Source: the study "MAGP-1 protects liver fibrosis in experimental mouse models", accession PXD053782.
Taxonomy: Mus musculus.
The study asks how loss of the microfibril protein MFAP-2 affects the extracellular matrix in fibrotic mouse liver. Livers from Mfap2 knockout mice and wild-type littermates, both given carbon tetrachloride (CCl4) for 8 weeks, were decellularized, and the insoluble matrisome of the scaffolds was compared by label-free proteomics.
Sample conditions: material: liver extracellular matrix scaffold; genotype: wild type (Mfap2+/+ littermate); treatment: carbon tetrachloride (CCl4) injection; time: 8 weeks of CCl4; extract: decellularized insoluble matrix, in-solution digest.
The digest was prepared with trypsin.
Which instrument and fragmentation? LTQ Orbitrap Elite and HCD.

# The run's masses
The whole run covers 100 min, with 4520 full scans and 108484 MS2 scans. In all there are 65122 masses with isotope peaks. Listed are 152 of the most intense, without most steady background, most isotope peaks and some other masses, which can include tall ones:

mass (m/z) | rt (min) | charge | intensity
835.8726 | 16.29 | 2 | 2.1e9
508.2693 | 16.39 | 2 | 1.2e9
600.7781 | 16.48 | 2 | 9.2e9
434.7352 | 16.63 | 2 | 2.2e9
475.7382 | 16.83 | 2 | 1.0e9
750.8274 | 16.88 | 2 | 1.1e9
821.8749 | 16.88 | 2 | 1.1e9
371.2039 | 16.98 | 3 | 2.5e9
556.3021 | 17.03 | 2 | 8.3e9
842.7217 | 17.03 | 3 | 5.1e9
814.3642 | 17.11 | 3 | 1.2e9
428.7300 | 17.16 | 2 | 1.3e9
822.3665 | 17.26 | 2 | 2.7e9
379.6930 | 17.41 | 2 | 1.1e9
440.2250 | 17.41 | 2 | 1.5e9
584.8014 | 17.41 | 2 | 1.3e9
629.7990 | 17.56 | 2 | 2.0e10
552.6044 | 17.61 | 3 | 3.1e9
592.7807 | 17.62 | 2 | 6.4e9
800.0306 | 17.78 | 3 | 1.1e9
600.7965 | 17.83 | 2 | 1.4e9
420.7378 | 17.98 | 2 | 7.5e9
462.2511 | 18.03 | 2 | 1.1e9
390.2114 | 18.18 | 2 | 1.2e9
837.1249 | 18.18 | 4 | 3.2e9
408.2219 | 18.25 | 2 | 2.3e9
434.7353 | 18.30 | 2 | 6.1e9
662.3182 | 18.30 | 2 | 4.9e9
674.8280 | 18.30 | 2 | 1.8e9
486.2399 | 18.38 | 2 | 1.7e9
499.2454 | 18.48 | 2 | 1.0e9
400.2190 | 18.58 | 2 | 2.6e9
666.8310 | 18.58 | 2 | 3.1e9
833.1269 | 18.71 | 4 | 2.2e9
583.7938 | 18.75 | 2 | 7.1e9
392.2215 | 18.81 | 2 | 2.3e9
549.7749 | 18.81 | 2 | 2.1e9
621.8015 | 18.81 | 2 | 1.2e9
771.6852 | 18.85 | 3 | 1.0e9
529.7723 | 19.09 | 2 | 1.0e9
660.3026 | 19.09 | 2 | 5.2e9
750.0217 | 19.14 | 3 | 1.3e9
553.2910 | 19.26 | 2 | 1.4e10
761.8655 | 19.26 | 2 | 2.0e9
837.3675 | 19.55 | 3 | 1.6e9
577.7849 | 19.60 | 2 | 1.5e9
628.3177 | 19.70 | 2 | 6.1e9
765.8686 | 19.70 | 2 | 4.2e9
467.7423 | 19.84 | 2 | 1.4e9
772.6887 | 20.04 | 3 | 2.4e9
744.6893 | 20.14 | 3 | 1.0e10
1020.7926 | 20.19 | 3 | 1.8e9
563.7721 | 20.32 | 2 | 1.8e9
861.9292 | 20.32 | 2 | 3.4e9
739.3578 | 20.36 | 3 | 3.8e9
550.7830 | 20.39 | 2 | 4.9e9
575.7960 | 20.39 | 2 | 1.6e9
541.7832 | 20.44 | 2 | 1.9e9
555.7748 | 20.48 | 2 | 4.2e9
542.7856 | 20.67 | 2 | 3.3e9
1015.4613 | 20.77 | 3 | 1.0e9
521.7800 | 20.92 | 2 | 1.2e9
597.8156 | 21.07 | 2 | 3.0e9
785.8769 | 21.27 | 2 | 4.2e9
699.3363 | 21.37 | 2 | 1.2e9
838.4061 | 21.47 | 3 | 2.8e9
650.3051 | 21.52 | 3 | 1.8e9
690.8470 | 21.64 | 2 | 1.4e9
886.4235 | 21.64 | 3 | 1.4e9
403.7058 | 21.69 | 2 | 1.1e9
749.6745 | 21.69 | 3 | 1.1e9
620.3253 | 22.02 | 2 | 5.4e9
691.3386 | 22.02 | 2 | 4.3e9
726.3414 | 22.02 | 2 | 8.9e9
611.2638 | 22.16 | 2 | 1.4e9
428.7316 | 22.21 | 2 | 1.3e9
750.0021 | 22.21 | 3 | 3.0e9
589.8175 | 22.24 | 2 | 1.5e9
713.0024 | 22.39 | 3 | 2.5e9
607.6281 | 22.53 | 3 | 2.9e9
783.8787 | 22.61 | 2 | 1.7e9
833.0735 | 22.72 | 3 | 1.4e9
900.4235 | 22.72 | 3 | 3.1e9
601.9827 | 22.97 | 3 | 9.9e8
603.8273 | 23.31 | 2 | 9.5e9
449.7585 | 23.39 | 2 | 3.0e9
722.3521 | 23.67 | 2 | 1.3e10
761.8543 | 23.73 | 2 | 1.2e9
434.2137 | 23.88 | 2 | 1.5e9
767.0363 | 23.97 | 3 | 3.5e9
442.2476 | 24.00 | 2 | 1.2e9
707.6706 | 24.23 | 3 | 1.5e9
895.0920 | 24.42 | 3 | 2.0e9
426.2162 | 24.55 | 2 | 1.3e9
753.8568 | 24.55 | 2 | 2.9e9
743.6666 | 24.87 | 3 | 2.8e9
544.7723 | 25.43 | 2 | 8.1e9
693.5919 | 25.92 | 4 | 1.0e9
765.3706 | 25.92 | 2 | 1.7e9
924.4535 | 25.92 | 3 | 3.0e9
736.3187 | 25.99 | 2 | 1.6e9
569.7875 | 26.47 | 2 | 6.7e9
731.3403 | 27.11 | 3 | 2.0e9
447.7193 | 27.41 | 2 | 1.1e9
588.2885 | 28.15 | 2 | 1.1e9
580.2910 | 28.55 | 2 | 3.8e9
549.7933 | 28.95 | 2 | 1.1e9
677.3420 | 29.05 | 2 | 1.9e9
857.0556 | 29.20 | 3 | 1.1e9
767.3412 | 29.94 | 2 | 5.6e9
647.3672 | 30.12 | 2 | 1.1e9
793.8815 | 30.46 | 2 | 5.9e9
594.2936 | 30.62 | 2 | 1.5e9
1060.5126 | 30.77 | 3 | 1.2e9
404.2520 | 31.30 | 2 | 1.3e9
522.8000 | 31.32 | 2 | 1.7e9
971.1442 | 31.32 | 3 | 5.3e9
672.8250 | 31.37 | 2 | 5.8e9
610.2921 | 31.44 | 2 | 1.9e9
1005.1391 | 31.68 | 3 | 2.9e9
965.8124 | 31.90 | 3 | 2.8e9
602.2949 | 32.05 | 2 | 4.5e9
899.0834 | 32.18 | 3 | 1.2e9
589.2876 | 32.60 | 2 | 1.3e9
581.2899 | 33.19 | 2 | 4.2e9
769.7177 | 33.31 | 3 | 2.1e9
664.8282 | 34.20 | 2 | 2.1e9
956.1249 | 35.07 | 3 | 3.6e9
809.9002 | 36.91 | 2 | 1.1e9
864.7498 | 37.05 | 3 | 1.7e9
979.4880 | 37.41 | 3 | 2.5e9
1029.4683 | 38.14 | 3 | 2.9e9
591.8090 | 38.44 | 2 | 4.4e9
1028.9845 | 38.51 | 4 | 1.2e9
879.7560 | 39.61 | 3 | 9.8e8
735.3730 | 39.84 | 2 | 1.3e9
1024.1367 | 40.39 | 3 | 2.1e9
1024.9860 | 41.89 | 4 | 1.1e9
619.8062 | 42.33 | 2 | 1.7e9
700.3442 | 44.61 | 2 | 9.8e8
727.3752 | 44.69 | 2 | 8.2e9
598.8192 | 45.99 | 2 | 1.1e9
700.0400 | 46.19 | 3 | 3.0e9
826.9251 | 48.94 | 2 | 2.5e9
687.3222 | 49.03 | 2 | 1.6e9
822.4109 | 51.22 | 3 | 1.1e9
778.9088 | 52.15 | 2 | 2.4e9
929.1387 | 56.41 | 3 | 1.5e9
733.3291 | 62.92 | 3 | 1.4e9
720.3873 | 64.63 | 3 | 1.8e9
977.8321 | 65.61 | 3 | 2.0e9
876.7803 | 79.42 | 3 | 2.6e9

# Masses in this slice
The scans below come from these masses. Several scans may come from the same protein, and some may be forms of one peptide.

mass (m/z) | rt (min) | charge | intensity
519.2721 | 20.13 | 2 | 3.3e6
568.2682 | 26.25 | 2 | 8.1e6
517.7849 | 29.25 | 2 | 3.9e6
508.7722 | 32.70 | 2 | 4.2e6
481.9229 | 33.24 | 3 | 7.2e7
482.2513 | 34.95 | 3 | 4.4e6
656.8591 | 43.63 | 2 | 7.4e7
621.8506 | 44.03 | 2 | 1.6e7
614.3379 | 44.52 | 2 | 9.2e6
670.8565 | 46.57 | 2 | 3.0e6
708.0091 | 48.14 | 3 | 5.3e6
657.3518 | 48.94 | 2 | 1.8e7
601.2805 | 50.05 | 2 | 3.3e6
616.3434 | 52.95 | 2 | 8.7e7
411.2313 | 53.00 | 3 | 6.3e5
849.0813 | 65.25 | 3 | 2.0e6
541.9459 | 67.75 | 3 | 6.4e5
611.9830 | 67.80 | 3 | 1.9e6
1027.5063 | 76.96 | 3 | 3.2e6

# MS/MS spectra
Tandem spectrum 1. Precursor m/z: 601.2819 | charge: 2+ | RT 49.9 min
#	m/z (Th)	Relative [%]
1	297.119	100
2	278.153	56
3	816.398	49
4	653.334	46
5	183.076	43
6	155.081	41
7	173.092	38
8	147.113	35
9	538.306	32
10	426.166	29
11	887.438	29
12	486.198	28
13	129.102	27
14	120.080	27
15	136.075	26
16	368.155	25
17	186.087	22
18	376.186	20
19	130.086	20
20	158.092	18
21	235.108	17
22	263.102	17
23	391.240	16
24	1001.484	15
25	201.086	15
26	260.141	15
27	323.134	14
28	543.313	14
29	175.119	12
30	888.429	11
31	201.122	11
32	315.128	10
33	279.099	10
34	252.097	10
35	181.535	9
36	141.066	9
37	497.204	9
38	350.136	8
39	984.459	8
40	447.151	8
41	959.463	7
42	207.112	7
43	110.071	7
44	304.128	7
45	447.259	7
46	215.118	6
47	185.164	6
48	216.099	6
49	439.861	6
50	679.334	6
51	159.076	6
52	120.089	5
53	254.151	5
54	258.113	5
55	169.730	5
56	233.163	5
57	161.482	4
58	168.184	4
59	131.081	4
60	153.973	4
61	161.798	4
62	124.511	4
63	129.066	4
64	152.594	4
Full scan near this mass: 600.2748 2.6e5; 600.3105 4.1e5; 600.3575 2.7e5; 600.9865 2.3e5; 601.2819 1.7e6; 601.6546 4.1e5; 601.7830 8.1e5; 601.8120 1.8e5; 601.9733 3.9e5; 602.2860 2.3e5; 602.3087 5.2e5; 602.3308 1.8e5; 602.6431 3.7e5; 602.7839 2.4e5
Peptide call: EANAYDFIMK
Certainty: confident
Fragment matches: 147.113 = y1; 278.153 = y2; 391.240 = y3; 538.306 = y4; 653.334 = y5; 816.398 = y6; 887.438 = y7; 1001.484 = y8; 201.086 = b2; 315.128 = b3; 129.102 = y1-H2O; 130.086 = y1-NH3; 260.141 = y2-H2O; 984.459 = y8-NH3; 183.076 = b2-H2O; 297.119 = b3-H2O; 368.155 = b4-H2O; 173.092 = a2; 158.092 = int(AN-CO); 186.087 = int(AN); 207.112 = int(AY-CO); 235.108 = int(AY); 263.102 = int(DF); 279.099 = int(YD); 350.136 = int(AYD); 376.186 = int(DFI); 426.166 = int(YDF); 497.204 = int(AYDF); 120.080 = imm(F); 136.075 = imm(Y)

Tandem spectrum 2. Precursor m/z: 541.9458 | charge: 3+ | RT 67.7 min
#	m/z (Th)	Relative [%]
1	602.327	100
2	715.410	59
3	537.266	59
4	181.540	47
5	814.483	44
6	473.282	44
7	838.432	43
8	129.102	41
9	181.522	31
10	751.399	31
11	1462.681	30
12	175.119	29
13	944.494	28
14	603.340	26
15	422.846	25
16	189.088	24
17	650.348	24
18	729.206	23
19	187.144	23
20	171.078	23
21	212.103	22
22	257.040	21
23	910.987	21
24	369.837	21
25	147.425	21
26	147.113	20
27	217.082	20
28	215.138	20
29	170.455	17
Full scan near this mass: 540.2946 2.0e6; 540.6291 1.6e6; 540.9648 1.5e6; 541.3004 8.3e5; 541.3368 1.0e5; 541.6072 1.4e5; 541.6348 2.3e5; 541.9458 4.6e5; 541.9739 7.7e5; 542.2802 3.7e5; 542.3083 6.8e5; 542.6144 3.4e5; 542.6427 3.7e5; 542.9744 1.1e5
Peptide call: TDVTQQLSTLFQDK
Certainty: fairly confident
Fragment matches: 147.113 = y1; 537.266 = y4; 650.348 = y5; 751.399 = y6; 838.432 = y7; 217.082 = b2; 129.102 = y1-H2O; 189.088 = a2
Likely also present: LAGTQPLEVLEAVQR, charge 3, m/z 541.97; its peaks: 175.119 = y1; 473.282 = y4; 602.327 = y5; 715.410 = y6; 814.483 = y7

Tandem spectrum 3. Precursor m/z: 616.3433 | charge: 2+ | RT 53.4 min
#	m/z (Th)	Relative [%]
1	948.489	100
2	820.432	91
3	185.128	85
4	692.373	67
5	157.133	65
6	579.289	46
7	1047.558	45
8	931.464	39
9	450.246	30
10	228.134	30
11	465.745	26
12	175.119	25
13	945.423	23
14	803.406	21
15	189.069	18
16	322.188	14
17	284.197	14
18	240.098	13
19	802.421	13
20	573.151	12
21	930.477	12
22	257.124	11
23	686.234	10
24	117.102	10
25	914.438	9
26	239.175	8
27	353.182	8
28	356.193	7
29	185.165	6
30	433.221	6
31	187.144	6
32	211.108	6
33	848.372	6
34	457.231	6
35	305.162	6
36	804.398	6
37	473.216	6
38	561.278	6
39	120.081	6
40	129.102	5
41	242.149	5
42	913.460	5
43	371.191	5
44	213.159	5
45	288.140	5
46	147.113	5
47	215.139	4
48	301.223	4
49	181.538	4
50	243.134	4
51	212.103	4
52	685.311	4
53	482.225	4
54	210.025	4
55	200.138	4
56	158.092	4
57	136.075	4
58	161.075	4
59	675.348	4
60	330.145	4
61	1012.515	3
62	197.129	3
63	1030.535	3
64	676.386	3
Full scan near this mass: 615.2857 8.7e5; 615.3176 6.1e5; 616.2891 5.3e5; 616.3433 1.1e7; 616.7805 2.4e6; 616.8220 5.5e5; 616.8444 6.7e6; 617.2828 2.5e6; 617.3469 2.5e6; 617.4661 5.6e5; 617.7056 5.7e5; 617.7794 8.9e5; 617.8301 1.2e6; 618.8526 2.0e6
Peptide call: ALVQQLEQFR
Certainty: confident
Fragment matches: 175.119 = y1; 322.188 = y2; 450.246 = y3; 579.289 = y4; 692.373 = y5; 820.432 = y6; 948.489 = y7; 1047.558 = y8; 185.128 = b2; 284.197 = b3; 158.092 = y1-NH3; 305.162 = y2-NH3; 433.221 = y3-NH3; 561.278 = y4-H2O; 675.348 = y5-NH3; 802.421 = y6-H2O; 803.406 = y6-NH3; 930.477 = y7-H2O; 931.464 = y7-NH3; 465.745 = y7-H2O++; 1030.535 = y8-NH3; 157.133 = a2; 185.165 = int(LV-CO); 200.138 = int(VQ-CO); 213.159 = int(LV); 215.139 = int(LE-CO); 228.134 = int(VQ); 242.149 = int(QL); 243.134 = int(LE); 257.124 = int(QQ); 353.182 = int(QLE-H2O); 356.193 = int(VQQ); 371.191 = int(QLE); 120.081 = imm(F)

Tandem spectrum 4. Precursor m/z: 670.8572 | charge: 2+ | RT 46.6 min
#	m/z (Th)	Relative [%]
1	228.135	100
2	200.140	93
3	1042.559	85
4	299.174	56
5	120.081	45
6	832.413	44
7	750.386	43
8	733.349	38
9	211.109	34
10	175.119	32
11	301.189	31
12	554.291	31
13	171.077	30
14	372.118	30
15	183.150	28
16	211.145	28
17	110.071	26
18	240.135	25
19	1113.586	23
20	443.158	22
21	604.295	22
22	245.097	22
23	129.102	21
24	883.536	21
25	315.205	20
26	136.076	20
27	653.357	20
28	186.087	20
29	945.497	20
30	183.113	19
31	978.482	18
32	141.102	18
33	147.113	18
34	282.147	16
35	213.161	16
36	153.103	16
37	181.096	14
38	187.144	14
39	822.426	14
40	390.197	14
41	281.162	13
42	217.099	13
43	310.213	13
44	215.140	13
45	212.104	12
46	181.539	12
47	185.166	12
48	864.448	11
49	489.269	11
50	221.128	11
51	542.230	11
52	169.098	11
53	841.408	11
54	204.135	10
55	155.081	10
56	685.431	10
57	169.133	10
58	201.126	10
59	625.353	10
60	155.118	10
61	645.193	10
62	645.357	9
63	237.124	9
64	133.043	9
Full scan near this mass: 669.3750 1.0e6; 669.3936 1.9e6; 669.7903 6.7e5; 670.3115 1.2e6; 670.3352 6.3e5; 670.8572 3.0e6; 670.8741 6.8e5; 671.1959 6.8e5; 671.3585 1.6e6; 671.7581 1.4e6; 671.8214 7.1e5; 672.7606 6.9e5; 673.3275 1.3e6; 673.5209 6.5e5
Peptide call: NLAPLVEDVQS[+27.9949]K
Certainty: fairly confident
Fragment matches: 147.113 = y1; 390.197 = y3; 489.269 = y4; 604.295 = y5; 733.349 = y6; 832.413 = y7; 945.497 = y8; 1042.559 = y9; 1113.586 = y10; 228.135 = b2; 299.174 = b3; 129.102 = y1-H2O; 211.109 = b2-NH3; 281.162 = b3-H2O; 282.147 = b3-NH3; 200.140 = a2; 141.102 = int(AP-CO); 169.098 = int(AP); 183.150 = int(PL-CO); 185.166 = int(LV-CO); 211.145 = int(PL); 213.161 = int(LV); 310.213 = int(PLV); 653.357 = int(PLVEDV)

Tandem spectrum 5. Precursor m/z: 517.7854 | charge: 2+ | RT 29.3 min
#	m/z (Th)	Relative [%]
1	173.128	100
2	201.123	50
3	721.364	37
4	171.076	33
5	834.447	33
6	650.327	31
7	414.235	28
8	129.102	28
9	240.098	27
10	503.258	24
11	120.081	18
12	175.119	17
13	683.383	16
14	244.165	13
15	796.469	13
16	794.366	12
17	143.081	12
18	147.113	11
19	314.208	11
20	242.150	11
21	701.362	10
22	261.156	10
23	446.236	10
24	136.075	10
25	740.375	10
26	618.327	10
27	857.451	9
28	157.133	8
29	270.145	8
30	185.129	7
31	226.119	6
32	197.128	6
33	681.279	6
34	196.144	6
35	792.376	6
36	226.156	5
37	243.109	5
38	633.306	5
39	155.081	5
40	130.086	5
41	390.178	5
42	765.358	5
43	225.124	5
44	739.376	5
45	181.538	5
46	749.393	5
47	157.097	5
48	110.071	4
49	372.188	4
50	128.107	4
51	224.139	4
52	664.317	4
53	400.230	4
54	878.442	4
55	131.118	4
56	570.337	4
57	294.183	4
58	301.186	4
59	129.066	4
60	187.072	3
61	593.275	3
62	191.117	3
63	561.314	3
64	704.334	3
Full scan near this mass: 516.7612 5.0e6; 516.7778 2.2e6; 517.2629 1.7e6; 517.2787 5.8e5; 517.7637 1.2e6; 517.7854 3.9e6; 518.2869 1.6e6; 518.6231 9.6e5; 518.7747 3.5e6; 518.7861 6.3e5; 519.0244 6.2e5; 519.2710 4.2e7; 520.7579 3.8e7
Peptide call: TVIAFGGQNK
Certainty: confident
Fragment matches: 147.113 = y1; 261.156 = y2; 446.236 = y4; 503.258 = y5; 650.327 = y6; 721.364 = y7; 834.447 = y8; 201.123 = b2; 314.208 = b3; 129.102 = y1-H2O; 130.086 = y1-NH3; 372.188 = y3-NH3; 704.334 = y7-NH3; 173.128 = a2; 157.133 = int(IA-CO); 185.129 = int(IA); 243.109 = int(QN); 390.178 = int(FGGQ); 120.081 = imm(F)

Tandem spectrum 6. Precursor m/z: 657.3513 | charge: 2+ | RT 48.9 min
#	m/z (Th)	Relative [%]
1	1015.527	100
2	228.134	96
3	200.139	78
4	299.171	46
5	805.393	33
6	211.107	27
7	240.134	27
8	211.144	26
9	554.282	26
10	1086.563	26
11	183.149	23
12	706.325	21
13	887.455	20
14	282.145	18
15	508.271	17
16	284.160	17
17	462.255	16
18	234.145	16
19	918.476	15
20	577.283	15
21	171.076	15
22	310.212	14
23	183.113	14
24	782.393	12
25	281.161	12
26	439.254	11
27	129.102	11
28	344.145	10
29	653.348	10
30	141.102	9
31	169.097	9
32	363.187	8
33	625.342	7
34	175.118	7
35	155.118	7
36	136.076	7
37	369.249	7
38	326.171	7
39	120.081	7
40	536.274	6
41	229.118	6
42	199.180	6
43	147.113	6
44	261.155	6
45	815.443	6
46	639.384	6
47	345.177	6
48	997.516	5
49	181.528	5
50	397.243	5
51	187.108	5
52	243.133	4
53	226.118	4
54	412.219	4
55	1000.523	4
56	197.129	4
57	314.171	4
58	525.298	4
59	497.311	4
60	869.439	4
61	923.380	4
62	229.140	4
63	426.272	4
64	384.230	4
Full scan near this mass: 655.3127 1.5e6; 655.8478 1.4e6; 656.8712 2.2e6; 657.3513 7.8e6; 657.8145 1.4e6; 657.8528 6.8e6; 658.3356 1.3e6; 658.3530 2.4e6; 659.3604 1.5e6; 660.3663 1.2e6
Compared with scan 4, the neutral mass is about 27.01 Da lighter. Recurring here: scan 4's b2, b3 and y1. Shifted by that mass: scan 4's y3 to 363.187, y4 to 462.255, y5 to 577.283, y6 to 706.325, y7 to 805.393.
Peptide call: NLAPLVEDVQ[+0.9840]SK
Certainty: confident
Fragment matches: 147.113 = y1; 234.145 = y2; 363.187 = y3; 462.255 = y4; 577.283 = y5; 706.325 = y6; 805.393 = y7; 918.476 = y8; 1015.527 = y9; 508.271 = y9++; 1086.563 = y10; 228.134 = b2; 299.171 = b3; 129.102 = y1-H2O; 345.177 = y3-H2O; 997.516 = y9-H2O; 211.107 = b2-NH3; 281.161 = b3-H2O; 282.145 = b3-NH3; 200.139 = a2; 141.102 = int(AP-CO); 169.097 = int(AP); 183.149 = int(PL-CO); 211.144 = int(PL); 229.118 = int(VE); 310.212 = int(PLV); 344.145 = int(VED); 439.254 = int(PLVE); 554.282 = int(PLVED); 653.348 = int(PLVEDV); 229.140 = b2 isotope

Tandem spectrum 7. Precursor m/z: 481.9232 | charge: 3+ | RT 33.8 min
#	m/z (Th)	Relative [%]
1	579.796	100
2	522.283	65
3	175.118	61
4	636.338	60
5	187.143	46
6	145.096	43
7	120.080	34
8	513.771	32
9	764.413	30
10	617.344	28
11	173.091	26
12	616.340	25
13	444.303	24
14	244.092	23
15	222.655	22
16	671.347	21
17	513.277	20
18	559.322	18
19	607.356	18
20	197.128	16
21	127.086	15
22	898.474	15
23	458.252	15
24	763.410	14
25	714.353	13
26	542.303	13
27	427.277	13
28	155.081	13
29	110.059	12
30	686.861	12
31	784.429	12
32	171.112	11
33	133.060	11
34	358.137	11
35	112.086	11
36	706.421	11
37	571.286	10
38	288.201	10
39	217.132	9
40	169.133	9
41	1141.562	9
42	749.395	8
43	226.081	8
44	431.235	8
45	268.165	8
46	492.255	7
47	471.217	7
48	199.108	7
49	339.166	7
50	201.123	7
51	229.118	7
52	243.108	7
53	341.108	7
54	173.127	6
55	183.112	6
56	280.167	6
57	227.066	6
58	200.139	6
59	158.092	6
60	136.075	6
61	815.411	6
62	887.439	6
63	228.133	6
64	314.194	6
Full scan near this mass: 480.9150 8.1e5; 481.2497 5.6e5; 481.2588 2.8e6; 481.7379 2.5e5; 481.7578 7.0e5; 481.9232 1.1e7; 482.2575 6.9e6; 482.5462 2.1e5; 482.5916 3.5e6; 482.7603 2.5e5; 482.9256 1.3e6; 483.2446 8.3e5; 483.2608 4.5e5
Peptide call: ATIDQNLEDLRR
Certainty: confident
Fragment matches: 175.118 = y1; 444.303 = y3; 222.655 = y3++; 280.167 = y4++; 458.252 = y7++; 522.283 = y8++; 579.796 = y9++; 636.338 = y10++; 686.861 = y11++; 173.091 = b2; 158.092 = y1-NH3; 314.194 = y2-NH3; 427.277 = y3-NH3; 542.303 = y4-NH3; 671.347 = y5-NH3; 784.429 = y6-NH3; 898.474 = y7-NH3; 513.277 = y8-H2O++; 513.771 = y8-NH3++; 1141.562 = y9-NH3; 571.286 = y9-NH3++; 155.081 = b2-H2O; 268.165 = b3-H2O; 145.096 = a2; 200.139 = int(NL-CO); 201.123 = int(ID-CO); 228.133 = int(NL); 229.118 = int(ID); 243.108 = int(QN); 244.092 = int(DQ); 358.137 = int(DQN); 471.217 = int(IDQN); 112.086 = imm(R-NH3)

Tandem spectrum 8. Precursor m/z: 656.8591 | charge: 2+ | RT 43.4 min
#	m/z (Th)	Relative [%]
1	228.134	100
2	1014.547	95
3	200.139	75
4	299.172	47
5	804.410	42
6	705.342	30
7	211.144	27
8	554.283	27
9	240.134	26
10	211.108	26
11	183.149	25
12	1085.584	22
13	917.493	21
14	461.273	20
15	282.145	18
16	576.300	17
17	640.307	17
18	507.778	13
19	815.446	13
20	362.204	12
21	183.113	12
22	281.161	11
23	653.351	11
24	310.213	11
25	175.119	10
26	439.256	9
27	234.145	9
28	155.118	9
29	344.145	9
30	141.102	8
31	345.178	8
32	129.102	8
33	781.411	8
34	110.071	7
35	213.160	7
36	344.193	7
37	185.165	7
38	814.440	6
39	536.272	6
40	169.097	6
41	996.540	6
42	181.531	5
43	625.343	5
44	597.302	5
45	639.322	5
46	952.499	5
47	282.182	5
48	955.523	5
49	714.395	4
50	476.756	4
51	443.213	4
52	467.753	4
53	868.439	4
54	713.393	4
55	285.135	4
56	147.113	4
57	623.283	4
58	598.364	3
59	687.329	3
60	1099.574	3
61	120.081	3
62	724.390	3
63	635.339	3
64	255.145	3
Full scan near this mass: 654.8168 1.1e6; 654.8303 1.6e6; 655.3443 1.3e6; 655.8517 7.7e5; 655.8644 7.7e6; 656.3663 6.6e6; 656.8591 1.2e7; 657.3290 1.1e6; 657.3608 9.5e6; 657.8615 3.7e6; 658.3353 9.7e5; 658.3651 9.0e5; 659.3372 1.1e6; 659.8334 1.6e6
Relative to scan 6, this peptide measures about 0.98 Da lighter. Shared peaks include that scan's b2, b3, y1 and y2. Shifted by that mass: that scan's y3 to 362.204, y4 to 461.273, y5 to 576.300, y6 to 705.342, y7 to 804.410.
Peptide call: NLAPLVEDVQSK
Certainty: confident
Fragment matches: 147.113 = y1; 234.145 = y2; 362.204 = y3; 461.273 = y4; 576.300 = y5; 705.342 = y6; 804.410 = y7; 917.493 = y8; 1014.547 = y9; 507.778 = y9++; 1085.584 = y10; 228.134 = b2; 299.172 = b3; 129.102 = y1-H2O; 344.193 = y3-H2O; 345.178 = y3-NH3; 687.329 = y6-H2O; 996.540 = y9-H2O; 211.108 = b2-NH3; 281.161 = b3-H2O; 282.145 = b3-NH3; 200.139 = a2; 141.102 = int(AP-CO); 169.097 = int(AP); 183.149 = int(PL-CO); 185.165 = int(LV-CO); 211.144 = int(PL); 213.160 = int(LV); 282.182 = int(LAP); 310.213 = int(PLV); 344.145 = int(VED); 439.256 = int(PLVE); 443.213 = int(VEDV); 554.283 = int(PLVED); 653.351 = int(PLVEDV)

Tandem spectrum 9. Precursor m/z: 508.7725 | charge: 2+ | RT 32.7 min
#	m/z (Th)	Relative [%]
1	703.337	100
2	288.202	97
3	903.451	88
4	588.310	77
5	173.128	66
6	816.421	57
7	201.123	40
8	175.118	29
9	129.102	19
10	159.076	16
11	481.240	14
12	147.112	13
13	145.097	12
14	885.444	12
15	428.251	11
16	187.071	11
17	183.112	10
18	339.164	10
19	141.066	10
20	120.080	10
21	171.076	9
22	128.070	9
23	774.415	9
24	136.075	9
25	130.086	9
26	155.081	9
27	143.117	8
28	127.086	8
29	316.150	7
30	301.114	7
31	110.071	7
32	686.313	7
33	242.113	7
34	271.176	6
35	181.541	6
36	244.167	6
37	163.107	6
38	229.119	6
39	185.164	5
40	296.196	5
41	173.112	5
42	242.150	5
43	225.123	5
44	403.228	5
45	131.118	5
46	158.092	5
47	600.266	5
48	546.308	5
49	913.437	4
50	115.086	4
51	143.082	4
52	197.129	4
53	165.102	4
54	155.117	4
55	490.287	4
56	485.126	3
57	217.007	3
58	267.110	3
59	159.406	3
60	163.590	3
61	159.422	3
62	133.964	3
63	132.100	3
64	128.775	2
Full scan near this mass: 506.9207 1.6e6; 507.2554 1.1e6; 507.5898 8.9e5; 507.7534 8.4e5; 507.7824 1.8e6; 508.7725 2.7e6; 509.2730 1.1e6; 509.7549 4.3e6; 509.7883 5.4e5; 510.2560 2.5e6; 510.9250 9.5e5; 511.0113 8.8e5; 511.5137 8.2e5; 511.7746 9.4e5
Peptide call: ISIDGQDIR
Certainty: confident
Fragment matches: 175.118 = y1; 288.202 = y2; 403.228 = y3; 588.310 = y5; 703.337 = y6; 816.421 = y7; 903.451 = y8; 201.123 = b2; 158.092 = y1-NH3; 271.176 = y2-NH3; 686.313 = y6-NH3; 885.444 = y8-H2O; 183.112 = b2-H2O; 296.196 = b3-H2O; 173.128 = a2; 229.119 = int(ID); 301.114 = int(DGQ); 316.150 = int(SID)

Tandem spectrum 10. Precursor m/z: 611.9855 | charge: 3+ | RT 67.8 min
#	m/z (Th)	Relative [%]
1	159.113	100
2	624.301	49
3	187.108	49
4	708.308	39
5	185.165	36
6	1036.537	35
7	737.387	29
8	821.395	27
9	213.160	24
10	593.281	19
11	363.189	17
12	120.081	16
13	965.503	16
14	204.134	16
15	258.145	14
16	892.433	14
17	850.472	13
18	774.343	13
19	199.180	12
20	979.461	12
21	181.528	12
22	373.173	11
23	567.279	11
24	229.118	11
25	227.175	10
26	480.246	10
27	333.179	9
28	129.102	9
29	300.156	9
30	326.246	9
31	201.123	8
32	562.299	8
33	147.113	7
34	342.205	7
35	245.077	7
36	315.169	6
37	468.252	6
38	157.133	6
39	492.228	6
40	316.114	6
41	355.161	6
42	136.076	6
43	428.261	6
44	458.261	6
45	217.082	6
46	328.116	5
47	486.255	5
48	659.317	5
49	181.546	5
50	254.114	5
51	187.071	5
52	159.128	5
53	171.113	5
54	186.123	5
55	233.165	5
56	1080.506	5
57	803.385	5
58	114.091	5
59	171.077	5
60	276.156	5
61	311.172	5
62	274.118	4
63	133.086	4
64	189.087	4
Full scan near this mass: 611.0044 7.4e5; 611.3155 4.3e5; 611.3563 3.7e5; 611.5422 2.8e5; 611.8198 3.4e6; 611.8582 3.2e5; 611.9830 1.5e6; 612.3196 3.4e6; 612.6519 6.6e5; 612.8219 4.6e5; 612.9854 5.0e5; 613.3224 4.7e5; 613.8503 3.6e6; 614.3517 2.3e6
Peptide call: VLLLDEATSALDTESEK
Certainty: confident
Fragment matches: 147.113 = y1; 276.156 = y2; 363.189 = y3; 492.228 = y4; 593.281 = y5; 708.308 = y6; 821.395 = y7; 892.433 = y8; 979.461 = y9; 1080.506 = y10; 213.160 = b2; 326.246 = b3; 129.102 = y1-H2O; 258.145 = y2-H2O; 803.385 = y7-H2O; 567.279 = y11-H2O++; 185.165 = a2; 300.156 = int(ALD); 316.114 = int(DEA); 342.205 = int(LLD)
Likely also present: SVADLLGSFEGK, charge 2, m/z 611.82; its peaks: 187.108 = b2; 204.134 = y2; 333.179 = y3; 373.173 = b4; 480.246 = y4; 486.255 = b5; 624.301 = y6; 737.387 = y7; 850.472 = y8; 965.503 = y9; 1036.537 = y10

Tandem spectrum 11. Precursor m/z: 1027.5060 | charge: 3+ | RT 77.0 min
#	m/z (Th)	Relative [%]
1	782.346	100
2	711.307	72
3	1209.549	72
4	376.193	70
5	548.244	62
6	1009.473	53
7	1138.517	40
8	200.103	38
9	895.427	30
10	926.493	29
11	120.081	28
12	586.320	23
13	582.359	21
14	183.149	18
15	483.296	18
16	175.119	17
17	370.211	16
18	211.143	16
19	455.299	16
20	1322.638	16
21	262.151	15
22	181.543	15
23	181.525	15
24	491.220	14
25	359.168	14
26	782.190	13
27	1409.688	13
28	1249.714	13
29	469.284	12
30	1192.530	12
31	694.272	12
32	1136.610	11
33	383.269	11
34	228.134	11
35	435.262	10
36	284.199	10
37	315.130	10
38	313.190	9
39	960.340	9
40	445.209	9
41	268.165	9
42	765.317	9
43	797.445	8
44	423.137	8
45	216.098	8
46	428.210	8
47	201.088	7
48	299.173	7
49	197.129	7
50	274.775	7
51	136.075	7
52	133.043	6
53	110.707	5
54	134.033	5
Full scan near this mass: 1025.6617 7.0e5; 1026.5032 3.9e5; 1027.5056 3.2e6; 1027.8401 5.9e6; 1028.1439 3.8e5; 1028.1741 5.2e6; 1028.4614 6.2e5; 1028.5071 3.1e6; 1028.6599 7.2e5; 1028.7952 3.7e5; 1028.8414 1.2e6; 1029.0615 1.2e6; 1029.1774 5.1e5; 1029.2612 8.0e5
Peptide call: AQLGIVSQEPILFDC[+57.0215]SIAENIAYGDNSR
Certainty: confident
Fragment matches: 175.119 = y1; 262.151 = y2; 376.193 = y3; 491.220 = y4; 548.244 = y5; 711.307 = y6; 782.346 = y7; 895.427 = y8; 1009.473 = y9; 1138.517 = y10; 1209.549 = y11; 1322.638 = y12; 1409.688 = y13; 200.103 = b2; 313.190 = b3; 370.211 = b4; 483.296 = b5; 582.359 = b6; 797.445 = b8; 926.493 = b9; 1249.714 = b12; 359.168 = y3-NH3; 694.272 = y6-NH3; 765.317 = y7-NH3; 1192.530 = y11-NH3; 455.299 = a5; 183.149 = int(PI-CO); 201.088 = int(AE); 211.143 = int(PI); 216.098 = int(SQ); 228.134 = int(NI); 284.199 = int(LGI); 299.173 = int(QLG); 315.130 = int(AEN); 383.269 = int(LGIV); 423.137 = int(FDC[+57.0215]); 586.320 = int(PILFD); 120.081 = imm(F); 133.043 = imm(C(cam)); 136.075 = imm(Y)

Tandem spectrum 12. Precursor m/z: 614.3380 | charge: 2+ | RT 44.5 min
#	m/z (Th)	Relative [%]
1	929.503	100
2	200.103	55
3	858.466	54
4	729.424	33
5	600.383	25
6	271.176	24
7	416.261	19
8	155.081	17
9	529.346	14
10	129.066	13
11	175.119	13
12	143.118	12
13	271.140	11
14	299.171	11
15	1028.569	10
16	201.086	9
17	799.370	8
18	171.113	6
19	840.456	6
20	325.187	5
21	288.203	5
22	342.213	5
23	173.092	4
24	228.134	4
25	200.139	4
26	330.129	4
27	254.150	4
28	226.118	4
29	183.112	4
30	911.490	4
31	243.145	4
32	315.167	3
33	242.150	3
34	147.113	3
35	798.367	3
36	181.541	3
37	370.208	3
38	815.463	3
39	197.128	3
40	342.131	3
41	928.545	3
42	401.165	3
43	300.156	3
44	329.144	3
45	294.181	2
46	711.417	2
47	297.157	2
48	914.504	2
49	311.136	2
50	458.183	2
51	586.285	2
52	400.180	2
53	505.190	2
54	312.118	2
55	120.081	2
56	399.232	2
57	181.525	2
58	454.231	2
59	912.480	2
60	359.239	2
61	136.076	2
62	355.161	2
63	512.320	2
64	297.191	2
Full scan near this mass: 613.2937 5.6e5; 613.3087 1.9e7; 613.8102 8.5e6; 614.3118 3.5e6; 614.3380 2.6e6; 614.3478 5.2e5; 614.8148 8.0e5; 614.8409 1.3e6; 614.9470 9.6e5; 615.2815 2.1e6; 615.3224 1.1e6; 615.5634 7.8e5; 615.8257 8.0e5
Peptide call: AGAVAEEALGAIR
Certainty: confident
Fragment matches: 175.119 = y1; 288.203 = y2; 359.239 = y3; 416.261 = y4; 529.346 = y5; 600.383 = y6; 729.424 = y7; 858.466 = y8; 929.503 = y9; 1028.569 = y10; 129.066 = b2; 200.103 = b3; 299.171 = b4; 370.208 = b5; 271.176 = y2-NH3; 342.213 = y3-NH3; 399.232 = y4-NH3; 512.320 = y5-NH3; 711.417 = y7-H2O; 840.456 = y8-H2O; 911.490 = y9-H2O; 912.480 = y9-NH3; 143.118 = int(AV-CO); 171.113 = int(AV); 173.092 = int(AE-CO); 201.086 = int(AE); 228.134 = int(GAV); 242.150 = int(AVA); 300.156 = int(VAE); 312.118 = int(AEE-H2O); 330.129 = int(AEE); 401.165 = int(AEEA)

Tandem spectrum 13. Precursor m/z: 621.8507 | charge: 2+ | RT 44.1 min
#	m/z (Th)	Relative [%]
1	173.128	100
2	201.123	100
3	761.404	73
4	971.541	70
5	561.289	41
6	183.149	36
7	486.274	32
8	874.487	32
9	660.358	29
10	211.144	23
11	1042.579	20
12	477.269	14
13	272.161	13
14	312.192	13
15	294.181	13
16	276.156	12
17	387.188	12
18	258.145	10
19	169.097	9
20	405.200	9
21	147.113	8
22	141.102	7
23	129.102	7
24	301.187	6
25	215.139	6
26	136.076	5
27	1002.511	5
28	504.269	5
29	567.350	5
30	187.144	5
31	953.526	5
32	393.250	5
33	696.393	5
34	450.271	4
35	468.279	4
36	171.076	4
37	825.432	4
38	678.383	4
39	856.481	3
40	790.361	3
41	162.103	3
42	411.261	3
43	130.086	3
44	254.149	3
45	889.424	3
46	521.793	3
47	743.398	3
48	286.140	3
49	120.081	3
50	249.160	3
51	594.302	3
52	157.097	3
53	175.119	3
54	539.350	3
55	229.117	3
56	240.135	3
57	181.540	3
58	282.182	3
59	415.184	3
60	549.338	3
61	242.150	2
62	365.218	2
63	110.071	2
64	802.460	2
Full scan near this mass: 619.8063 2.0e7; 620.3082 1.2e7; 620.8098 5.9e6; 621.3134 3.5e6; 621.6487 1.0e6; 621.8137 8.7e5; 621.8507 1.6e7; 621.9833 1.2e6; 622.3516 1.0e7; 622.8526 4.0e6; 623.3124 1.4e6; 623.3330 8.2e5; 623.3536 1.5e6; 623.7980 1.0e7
Peptide call: SLAPLTVGVQ[+0.9840]EK
Certainty: confident
Fragment matches: 147.113 = y1; 276.156 = y2; 405.200 = y3; 504.269 = y4; 561.289 = y5; 660.358 = y6; 761.404 = y7; 874.487 = y8; 971.541 = y9; 486.274 = y9++; 1042.579 = y10; 521.793 = y10++; 201.123 = b2; 272.161 = b3; 129.102 = y1-H2O; 130.086 = y1-NH3; 258.145 = y2-H2O; 387.188 = y3-H2O; 743.398 = y7-H2O; 856.481 = y8-H2O; 953.526 = y9-H2O; 477.269 = y9-H2O++; 254.149 = b3-H2O; 173.128 = a2; 141.102 = int(AP-CO); 157.097 = int(VG); 169.097 = int(AP); 183.149 = int(PL-CO); 187.144 = int(LT-CO); 211.144 = int(PL); 215.139 = int(LT); 229.117 = int(VQ[+0.9840]); 282.182 = int(LAP); 286.140 = int(GVQ[+0.9840]); 294.181 = int(PLT-H2O); 312.192 = int(PLT); 411.261 = int(PLTV); 415.184 = int(GVQ[+0.9840]E); 468.279 = int(PLTVG); 567.350 = int(PLTVGV)

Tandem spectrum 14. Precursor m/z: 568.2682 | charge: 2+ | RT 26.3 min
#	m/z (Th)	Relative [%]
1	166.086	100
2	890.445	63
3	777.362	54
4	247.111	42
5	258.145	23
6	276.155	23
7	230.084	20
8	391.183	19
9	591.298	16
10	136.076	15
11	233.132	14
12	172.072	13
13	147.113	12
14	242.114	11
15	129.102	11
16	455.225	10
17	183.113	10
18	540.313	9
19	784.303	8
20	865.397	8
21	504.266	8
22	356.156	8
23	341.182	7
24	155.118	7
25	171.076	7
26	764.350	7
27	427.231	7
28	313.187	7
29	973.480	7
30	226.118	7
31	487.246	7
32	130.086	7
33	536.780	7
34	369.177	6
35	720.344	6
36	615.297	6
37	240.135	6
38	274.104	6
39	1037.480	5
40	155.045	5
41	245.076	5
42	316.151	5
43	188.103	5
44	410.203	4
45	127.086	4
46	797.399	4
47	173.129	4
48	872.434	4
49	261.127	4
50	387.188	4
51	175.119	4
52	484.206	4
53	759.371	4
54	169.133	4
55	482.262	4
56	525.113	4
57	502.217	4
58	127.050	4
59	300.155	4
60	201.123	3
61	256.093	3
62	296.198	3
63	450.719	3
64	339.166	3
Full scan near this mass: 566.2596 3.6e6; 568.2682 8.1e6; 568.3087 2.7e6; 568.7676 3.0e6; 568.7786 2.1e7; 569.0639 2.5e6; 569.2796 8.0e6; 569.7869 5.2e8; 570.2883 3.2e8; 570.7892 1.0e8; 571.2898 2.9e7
Peptide call: GNVTMDEIEK
Certainty: fairly confident
Fragment matches: 147.113 = y1; 276.155 = y2; 764.350 = y6; 865.397 = y7; 172.072 = b2; 129.102 = y1-H2O; 130.086 = y1-NH3; 258.145 = y2-H2O; 615.297 = y5-H2O; 155.045 = b2-NH3
Likely also present: VM[+15.9949]IGESIDEK, charge 2, m/z 568.78; its peaks: 247.111 = b2; 391.183 = y3; 504.266 = y4; 591.298 = y5; 720.344 = y6; 777.362 = y7; 890.445 = y8; 1037.480 = y9

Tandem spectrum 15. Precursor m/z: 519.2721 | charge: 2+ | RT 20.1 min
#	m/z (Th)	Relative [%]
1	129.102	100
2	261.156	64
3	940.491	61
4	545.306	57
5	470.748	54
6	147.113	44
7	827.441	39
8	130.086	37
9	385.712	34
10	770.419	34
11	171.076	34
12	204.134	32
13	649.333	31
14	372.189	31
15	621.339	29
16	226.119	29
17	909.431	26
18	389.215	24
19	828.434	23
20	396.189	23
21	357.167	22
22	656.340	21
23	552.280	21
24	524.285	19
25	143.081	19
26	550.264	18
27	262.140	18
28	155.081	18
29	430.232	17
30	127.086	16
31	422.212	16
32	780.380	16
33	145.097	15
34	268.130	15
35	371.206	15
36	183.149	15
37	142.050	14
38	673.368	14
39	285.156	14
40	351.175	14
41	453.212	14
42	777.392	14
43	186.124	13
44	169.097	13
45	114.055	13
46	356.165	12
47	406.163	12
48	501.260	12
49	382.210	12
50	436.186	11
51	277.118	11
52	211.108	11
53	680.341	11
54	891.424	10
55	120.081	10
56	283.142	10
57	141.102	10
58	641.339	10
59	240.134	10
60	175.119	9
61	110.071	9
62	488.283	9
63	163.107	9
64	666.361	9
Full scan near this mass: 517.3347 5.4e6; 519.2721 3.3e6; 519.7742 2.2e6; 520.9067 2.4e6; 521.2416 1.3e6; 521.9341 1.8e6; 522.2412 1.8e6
Peptide call: KHDLEGPNK
Certainty: tentative
Alternative assignments: KRSYSPDGK - doubtful
Fragment matches under the best match: 147.113 = y1; 261.156 = y2; 909.431 = y8; 680.341 = b6; 777.392 = b7; 891.424 = b8; 129.102 = y1-H2O; 130.086 = y1-NH3; 110.071 = imm(H)

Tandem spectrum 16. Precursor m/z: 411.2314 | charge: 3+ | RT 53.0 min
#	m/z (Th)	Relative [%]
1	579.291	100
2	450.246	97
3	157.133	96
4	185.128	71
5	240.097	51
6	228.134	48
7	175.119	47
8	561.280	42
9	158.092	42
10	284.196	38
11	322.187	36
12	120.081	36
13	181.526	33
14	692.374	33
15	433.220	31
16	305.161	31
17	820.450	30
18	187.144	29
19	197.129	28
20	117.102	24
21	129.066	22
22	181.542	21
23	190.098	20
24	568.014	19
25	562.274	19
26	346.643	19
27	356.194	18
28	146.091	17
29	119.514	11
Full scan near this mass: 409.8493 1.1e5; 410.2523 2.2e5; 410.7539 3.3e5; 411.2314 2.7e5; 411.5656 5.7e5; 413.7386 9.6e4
Same neutral mass as scan 3, in a different charge state and at about the same time. The peaks in common include that scan's b2, b3, y1, y2, y3, y4 and y5.
Peptide call: ALVQQLEQFR
Certainty: confident
Fragment matches: 175.119 = y1; 322.187 = y2; 450.246 = y3; 579.291 = y4; 692.374 = y5; 185.128 = b2; 284.196 = b3; 158.092 = y1-NH3; 305.161 = y2-NH3; 433.220 = y3-NH3; 561.280 = y4-H2O; 157.133 = a2; 228.134 = int(VQ); 356.194 = int(VQQ); 120.081 = imm(F)

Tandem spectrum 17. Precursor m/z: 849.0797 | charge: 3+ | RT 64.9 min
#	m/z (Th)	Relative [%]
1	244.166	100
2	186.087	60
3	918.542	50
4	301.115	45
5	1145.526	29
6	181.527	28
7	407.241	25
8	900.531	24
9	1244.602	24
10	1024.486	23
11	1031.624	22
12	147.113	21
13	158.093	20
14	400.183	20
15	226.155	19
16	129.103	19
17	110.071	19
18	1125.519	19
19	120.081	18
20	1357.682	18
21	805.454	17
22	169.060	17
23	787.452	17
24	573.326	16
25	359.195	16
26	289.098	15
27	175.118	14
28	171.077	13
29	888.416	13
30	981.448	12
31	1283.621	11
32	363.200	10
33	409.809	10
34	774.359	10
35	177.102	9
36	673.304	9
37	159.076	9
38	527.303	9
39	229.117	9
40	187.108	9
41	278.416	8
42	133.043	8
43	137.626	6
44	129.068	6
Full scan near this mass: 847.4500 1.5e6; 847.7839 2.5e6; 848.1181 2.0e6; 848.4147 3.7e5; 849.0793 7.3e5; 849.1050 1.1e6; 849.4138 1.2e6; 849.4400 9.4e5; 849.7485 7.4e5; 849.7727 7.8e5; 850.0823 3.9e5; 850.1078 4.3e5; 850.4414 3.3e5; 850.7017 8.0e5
Peptide call: NADVIAGFEDGVIVEQGSHSELMK
Certainty: fairly confident
Fragment matches: 147.113 = y1; 888.416 = y8; 1145.526 = y10; 1244.602 = y11; 1357.682 = y12; 186.087 = b2; 301.115 = b3; 400.183 = b4; 129.103 = y1-H2O; 169.060 = b2-NH3; 1283.621 = b13-H2O; 158.093 = a2; 110.071 = imm(H); 120.081 = imm(F)

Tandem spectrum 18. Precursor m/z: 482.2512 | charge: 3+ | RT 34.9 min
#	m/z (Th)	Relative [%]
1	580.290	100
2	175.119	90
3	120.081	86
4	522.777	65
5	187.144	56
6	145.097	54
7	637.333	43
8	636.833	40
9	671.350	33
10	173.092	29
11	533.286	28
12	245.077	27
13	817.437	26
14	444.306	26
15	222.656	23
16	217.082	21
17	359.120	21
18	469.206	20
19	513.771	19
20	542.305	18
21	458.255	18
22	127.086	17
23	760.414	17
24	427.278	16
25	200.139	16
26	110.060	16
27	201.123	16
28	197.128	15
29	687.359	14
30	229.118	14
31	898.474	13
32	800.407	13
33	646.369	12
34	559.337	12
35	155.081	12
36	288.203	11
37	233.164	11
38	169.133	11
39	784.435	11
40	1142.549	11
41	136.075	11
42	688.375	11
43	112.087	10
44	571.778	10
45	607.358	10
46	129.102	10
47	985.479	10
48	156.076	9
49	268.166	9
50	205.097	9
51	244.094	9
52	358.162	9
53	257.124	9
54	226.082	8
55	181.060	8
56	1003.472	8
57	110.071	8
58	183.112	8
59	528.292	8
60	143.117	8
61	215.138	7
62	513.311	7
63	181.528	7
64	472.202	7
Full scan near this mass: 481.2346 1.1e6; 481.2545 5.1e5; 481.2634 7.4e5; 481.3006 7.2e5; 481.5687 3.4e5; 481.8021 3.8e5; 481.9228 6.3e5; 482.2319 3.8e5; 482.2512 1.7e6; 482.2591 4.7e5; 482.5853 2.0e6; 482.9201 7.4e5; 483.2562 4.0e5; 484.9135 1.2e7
Relative to scan 7, this peptide measures about 0.98 Da heavier. Shared peaks include that scan's b2, y1, y3, y3++ and y7++. Shifted by that mass, divided by the ion's charge: that scan's y8++ to 522.777, y9++ to 580.290, y10++ to 636.833, y11++ to 687.359.
Peptide call: ATIDQ[+0.9840]NLEDLRR
Certainty: confident
Fragment matches: 175.119 = y1; 444.306 = y3; 222.656 = y3++; 559.337 = y4; 688.375 = y5; 458.255 = y7++; 522.777 = y8++; 580.290 = y9++; 636.833 = y10++; 687.359 = y11++; 173.092 = b2; 427.278 = y3-NH3; 542.305 = y4-NH3; 671.350 = y5-NH3; 784.435 = y6-NH3; 898.474 = y7-NH3; 513.771 = y8-H2O++; 1142.549 = y9-NH3; 571.778 = y9-NH3++; 155.081 = b2-H2O; 268.166 = b3-H2O; 145.097 = a2; 187.144 = int(TI-CO); 197.128 = int(TI-H2O); 201.123 = int(ID-CO); 215.138 = int(TI); 217.082 = int(DQ[+0.9840]-CO); 229.118 = int(ID); 244.094 = int(Q[+0.9840]N); 245.077 = int(DQ[+0.9840]); 358.162 = int(IDQ[+0.9840]); 359.120 = int(DQ[+0.9840]N); 472.202 = int(IDQ[+0.9840]N); 112.087 = imm(R-NH3); 637.333 = y10++ isotope

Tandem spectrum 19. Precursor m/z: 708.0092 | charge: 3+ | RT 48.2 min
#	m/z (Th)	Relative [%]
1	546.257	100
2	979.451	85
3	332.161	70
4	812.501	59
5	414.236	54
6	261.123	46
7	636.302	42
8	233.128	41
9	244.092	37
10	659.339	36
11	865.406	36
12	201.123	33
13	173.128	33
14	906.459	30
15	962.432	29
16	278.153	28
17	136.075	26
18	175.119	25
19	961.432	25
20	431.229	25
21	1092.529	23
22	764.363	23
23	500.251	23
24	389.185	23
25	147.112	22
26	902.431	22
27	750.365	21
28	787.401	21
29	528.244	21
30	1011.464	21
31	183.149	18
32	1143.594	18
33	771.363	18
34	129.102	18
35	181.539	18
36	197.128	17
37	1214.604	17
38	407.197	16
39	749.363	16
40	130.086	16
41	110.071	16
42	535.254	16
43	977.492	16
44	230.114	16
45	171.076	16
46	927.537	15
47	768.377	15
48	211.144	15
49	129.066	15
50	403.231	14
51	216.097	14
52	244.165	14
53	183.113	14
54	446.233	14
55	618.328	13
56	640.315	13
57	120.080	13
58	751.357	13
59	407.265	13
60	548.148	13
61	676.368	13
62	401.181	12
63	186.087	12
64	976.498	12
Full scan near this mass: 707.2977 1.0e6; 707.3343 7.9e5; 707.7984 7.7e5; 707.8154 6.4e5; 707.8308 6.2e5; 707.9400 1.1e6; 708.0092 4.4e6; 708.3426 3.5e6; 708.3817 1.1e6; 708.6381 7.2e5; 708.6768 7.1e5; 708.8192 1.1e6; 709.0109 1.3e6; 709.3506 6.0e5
Peptide call: PYAVDLQDQINTQTQEMK
Certainty: confident
Fragment matches: 147.112 = y1; 278.153 = y2; 407.197 = y3; 535.254 = y4; 636.302 = y5; 764.363 = y6; 865.406 = y7; 979.451 = y8; 1092.529 = y9; 261.123 = b2; 332.161 = b3; 431.229 = b4; 546.257 = b5; 659.339 = b6; 787.401 = b7; 902.431 = b8; 129.102 = y1-H2O; 130.086 = y1-NH3; 389.185 = y3-H2O; 961.432 = y8-H2O; 962.432 = y8-NH3; 528.244 = b5-H2O; 233.128 = a2; 403.231 = a4; 216.097 = int(NT); 230.114 = int(TQ); 244.092 = int(QD); 136.075 = imm(Y)

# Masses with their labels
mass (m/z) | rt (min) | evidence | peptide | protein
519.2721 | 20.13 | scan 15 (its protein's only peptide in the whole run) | KHDLEGPNK (uncertain) | Sptb, if the peptide is right (rests on one peptide)
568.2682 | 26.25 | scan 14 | GNVTMDEIEK | Abcb4
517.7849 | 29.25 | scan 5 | TVIAFGGQNK | Abcb4
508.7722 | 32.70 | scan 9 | ISIDGQDIR | Abcb4
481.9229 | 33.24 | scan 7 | ATIDQNLEDLRR | Apoa4
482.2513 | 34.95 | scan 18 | ATIDQ[+0.9840]NLEDLRR | Apoa4
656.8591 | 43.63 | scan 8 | NLAPLVEDVQSK | Apoa4
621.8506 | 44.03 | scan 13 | SLAPLTVGVQ[+0.9840]EK | Apoa4
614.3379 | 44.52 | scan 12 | AGAVAEEALGAIR | Abcb4
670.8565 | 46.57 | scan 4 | NLAPLVEDVQS[+27.9949]K | Apoa4
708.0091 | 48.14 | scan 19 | PYAVDLQDQINTQTQEMK | Apoa4
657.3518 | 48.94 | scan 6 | NLAPLVEDVQ[+0.9840]SK | Apoa4
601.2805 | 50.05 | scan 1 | EANAYDFIMK | Abcb4 (or a close relative)
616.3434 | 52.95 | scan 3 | ALVQQLEQFR | Apoa4
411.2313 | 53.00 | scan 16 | ALVQQLEQFR | Apoa4
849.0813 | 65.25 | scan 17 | NADVIAGFEDGVIVEQGSHSELMK | Abcb4
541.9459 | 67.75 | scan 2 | TDVTQQLSTLFQDK | Apoa4
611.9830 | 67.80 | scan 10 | VLLLDEATSALDTESEK | Abcb4
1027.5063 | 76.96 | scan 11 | AQLGIVSQEPILFDC[+57.0215]SIAENIAYGDNSR | Abcb4 (or a close relative)

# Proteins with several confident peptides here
- Scans 1, 5, 9, 10, 11, 12, 14 and 17: 8 peptides of Phosphatidylcholine translocator ABCB4 (Abcb4, P21440). These scans cover residues 249-271, 450-458, 492-501, 505-514, 593-616, 1107-1134 and 1192-1208 of its 1276 residues. 2 of the peptides could also come from a close relative.
- Scans 2, 3, 4, 6, 7, 8, 13, 16, 18 and 19: 6 peptides of Apolipoprotein A-IV (Apoa4, P06728). These scans cover residues 52-65, 137-154, 210-233, 266-277 and 317-326 of its 395 residues.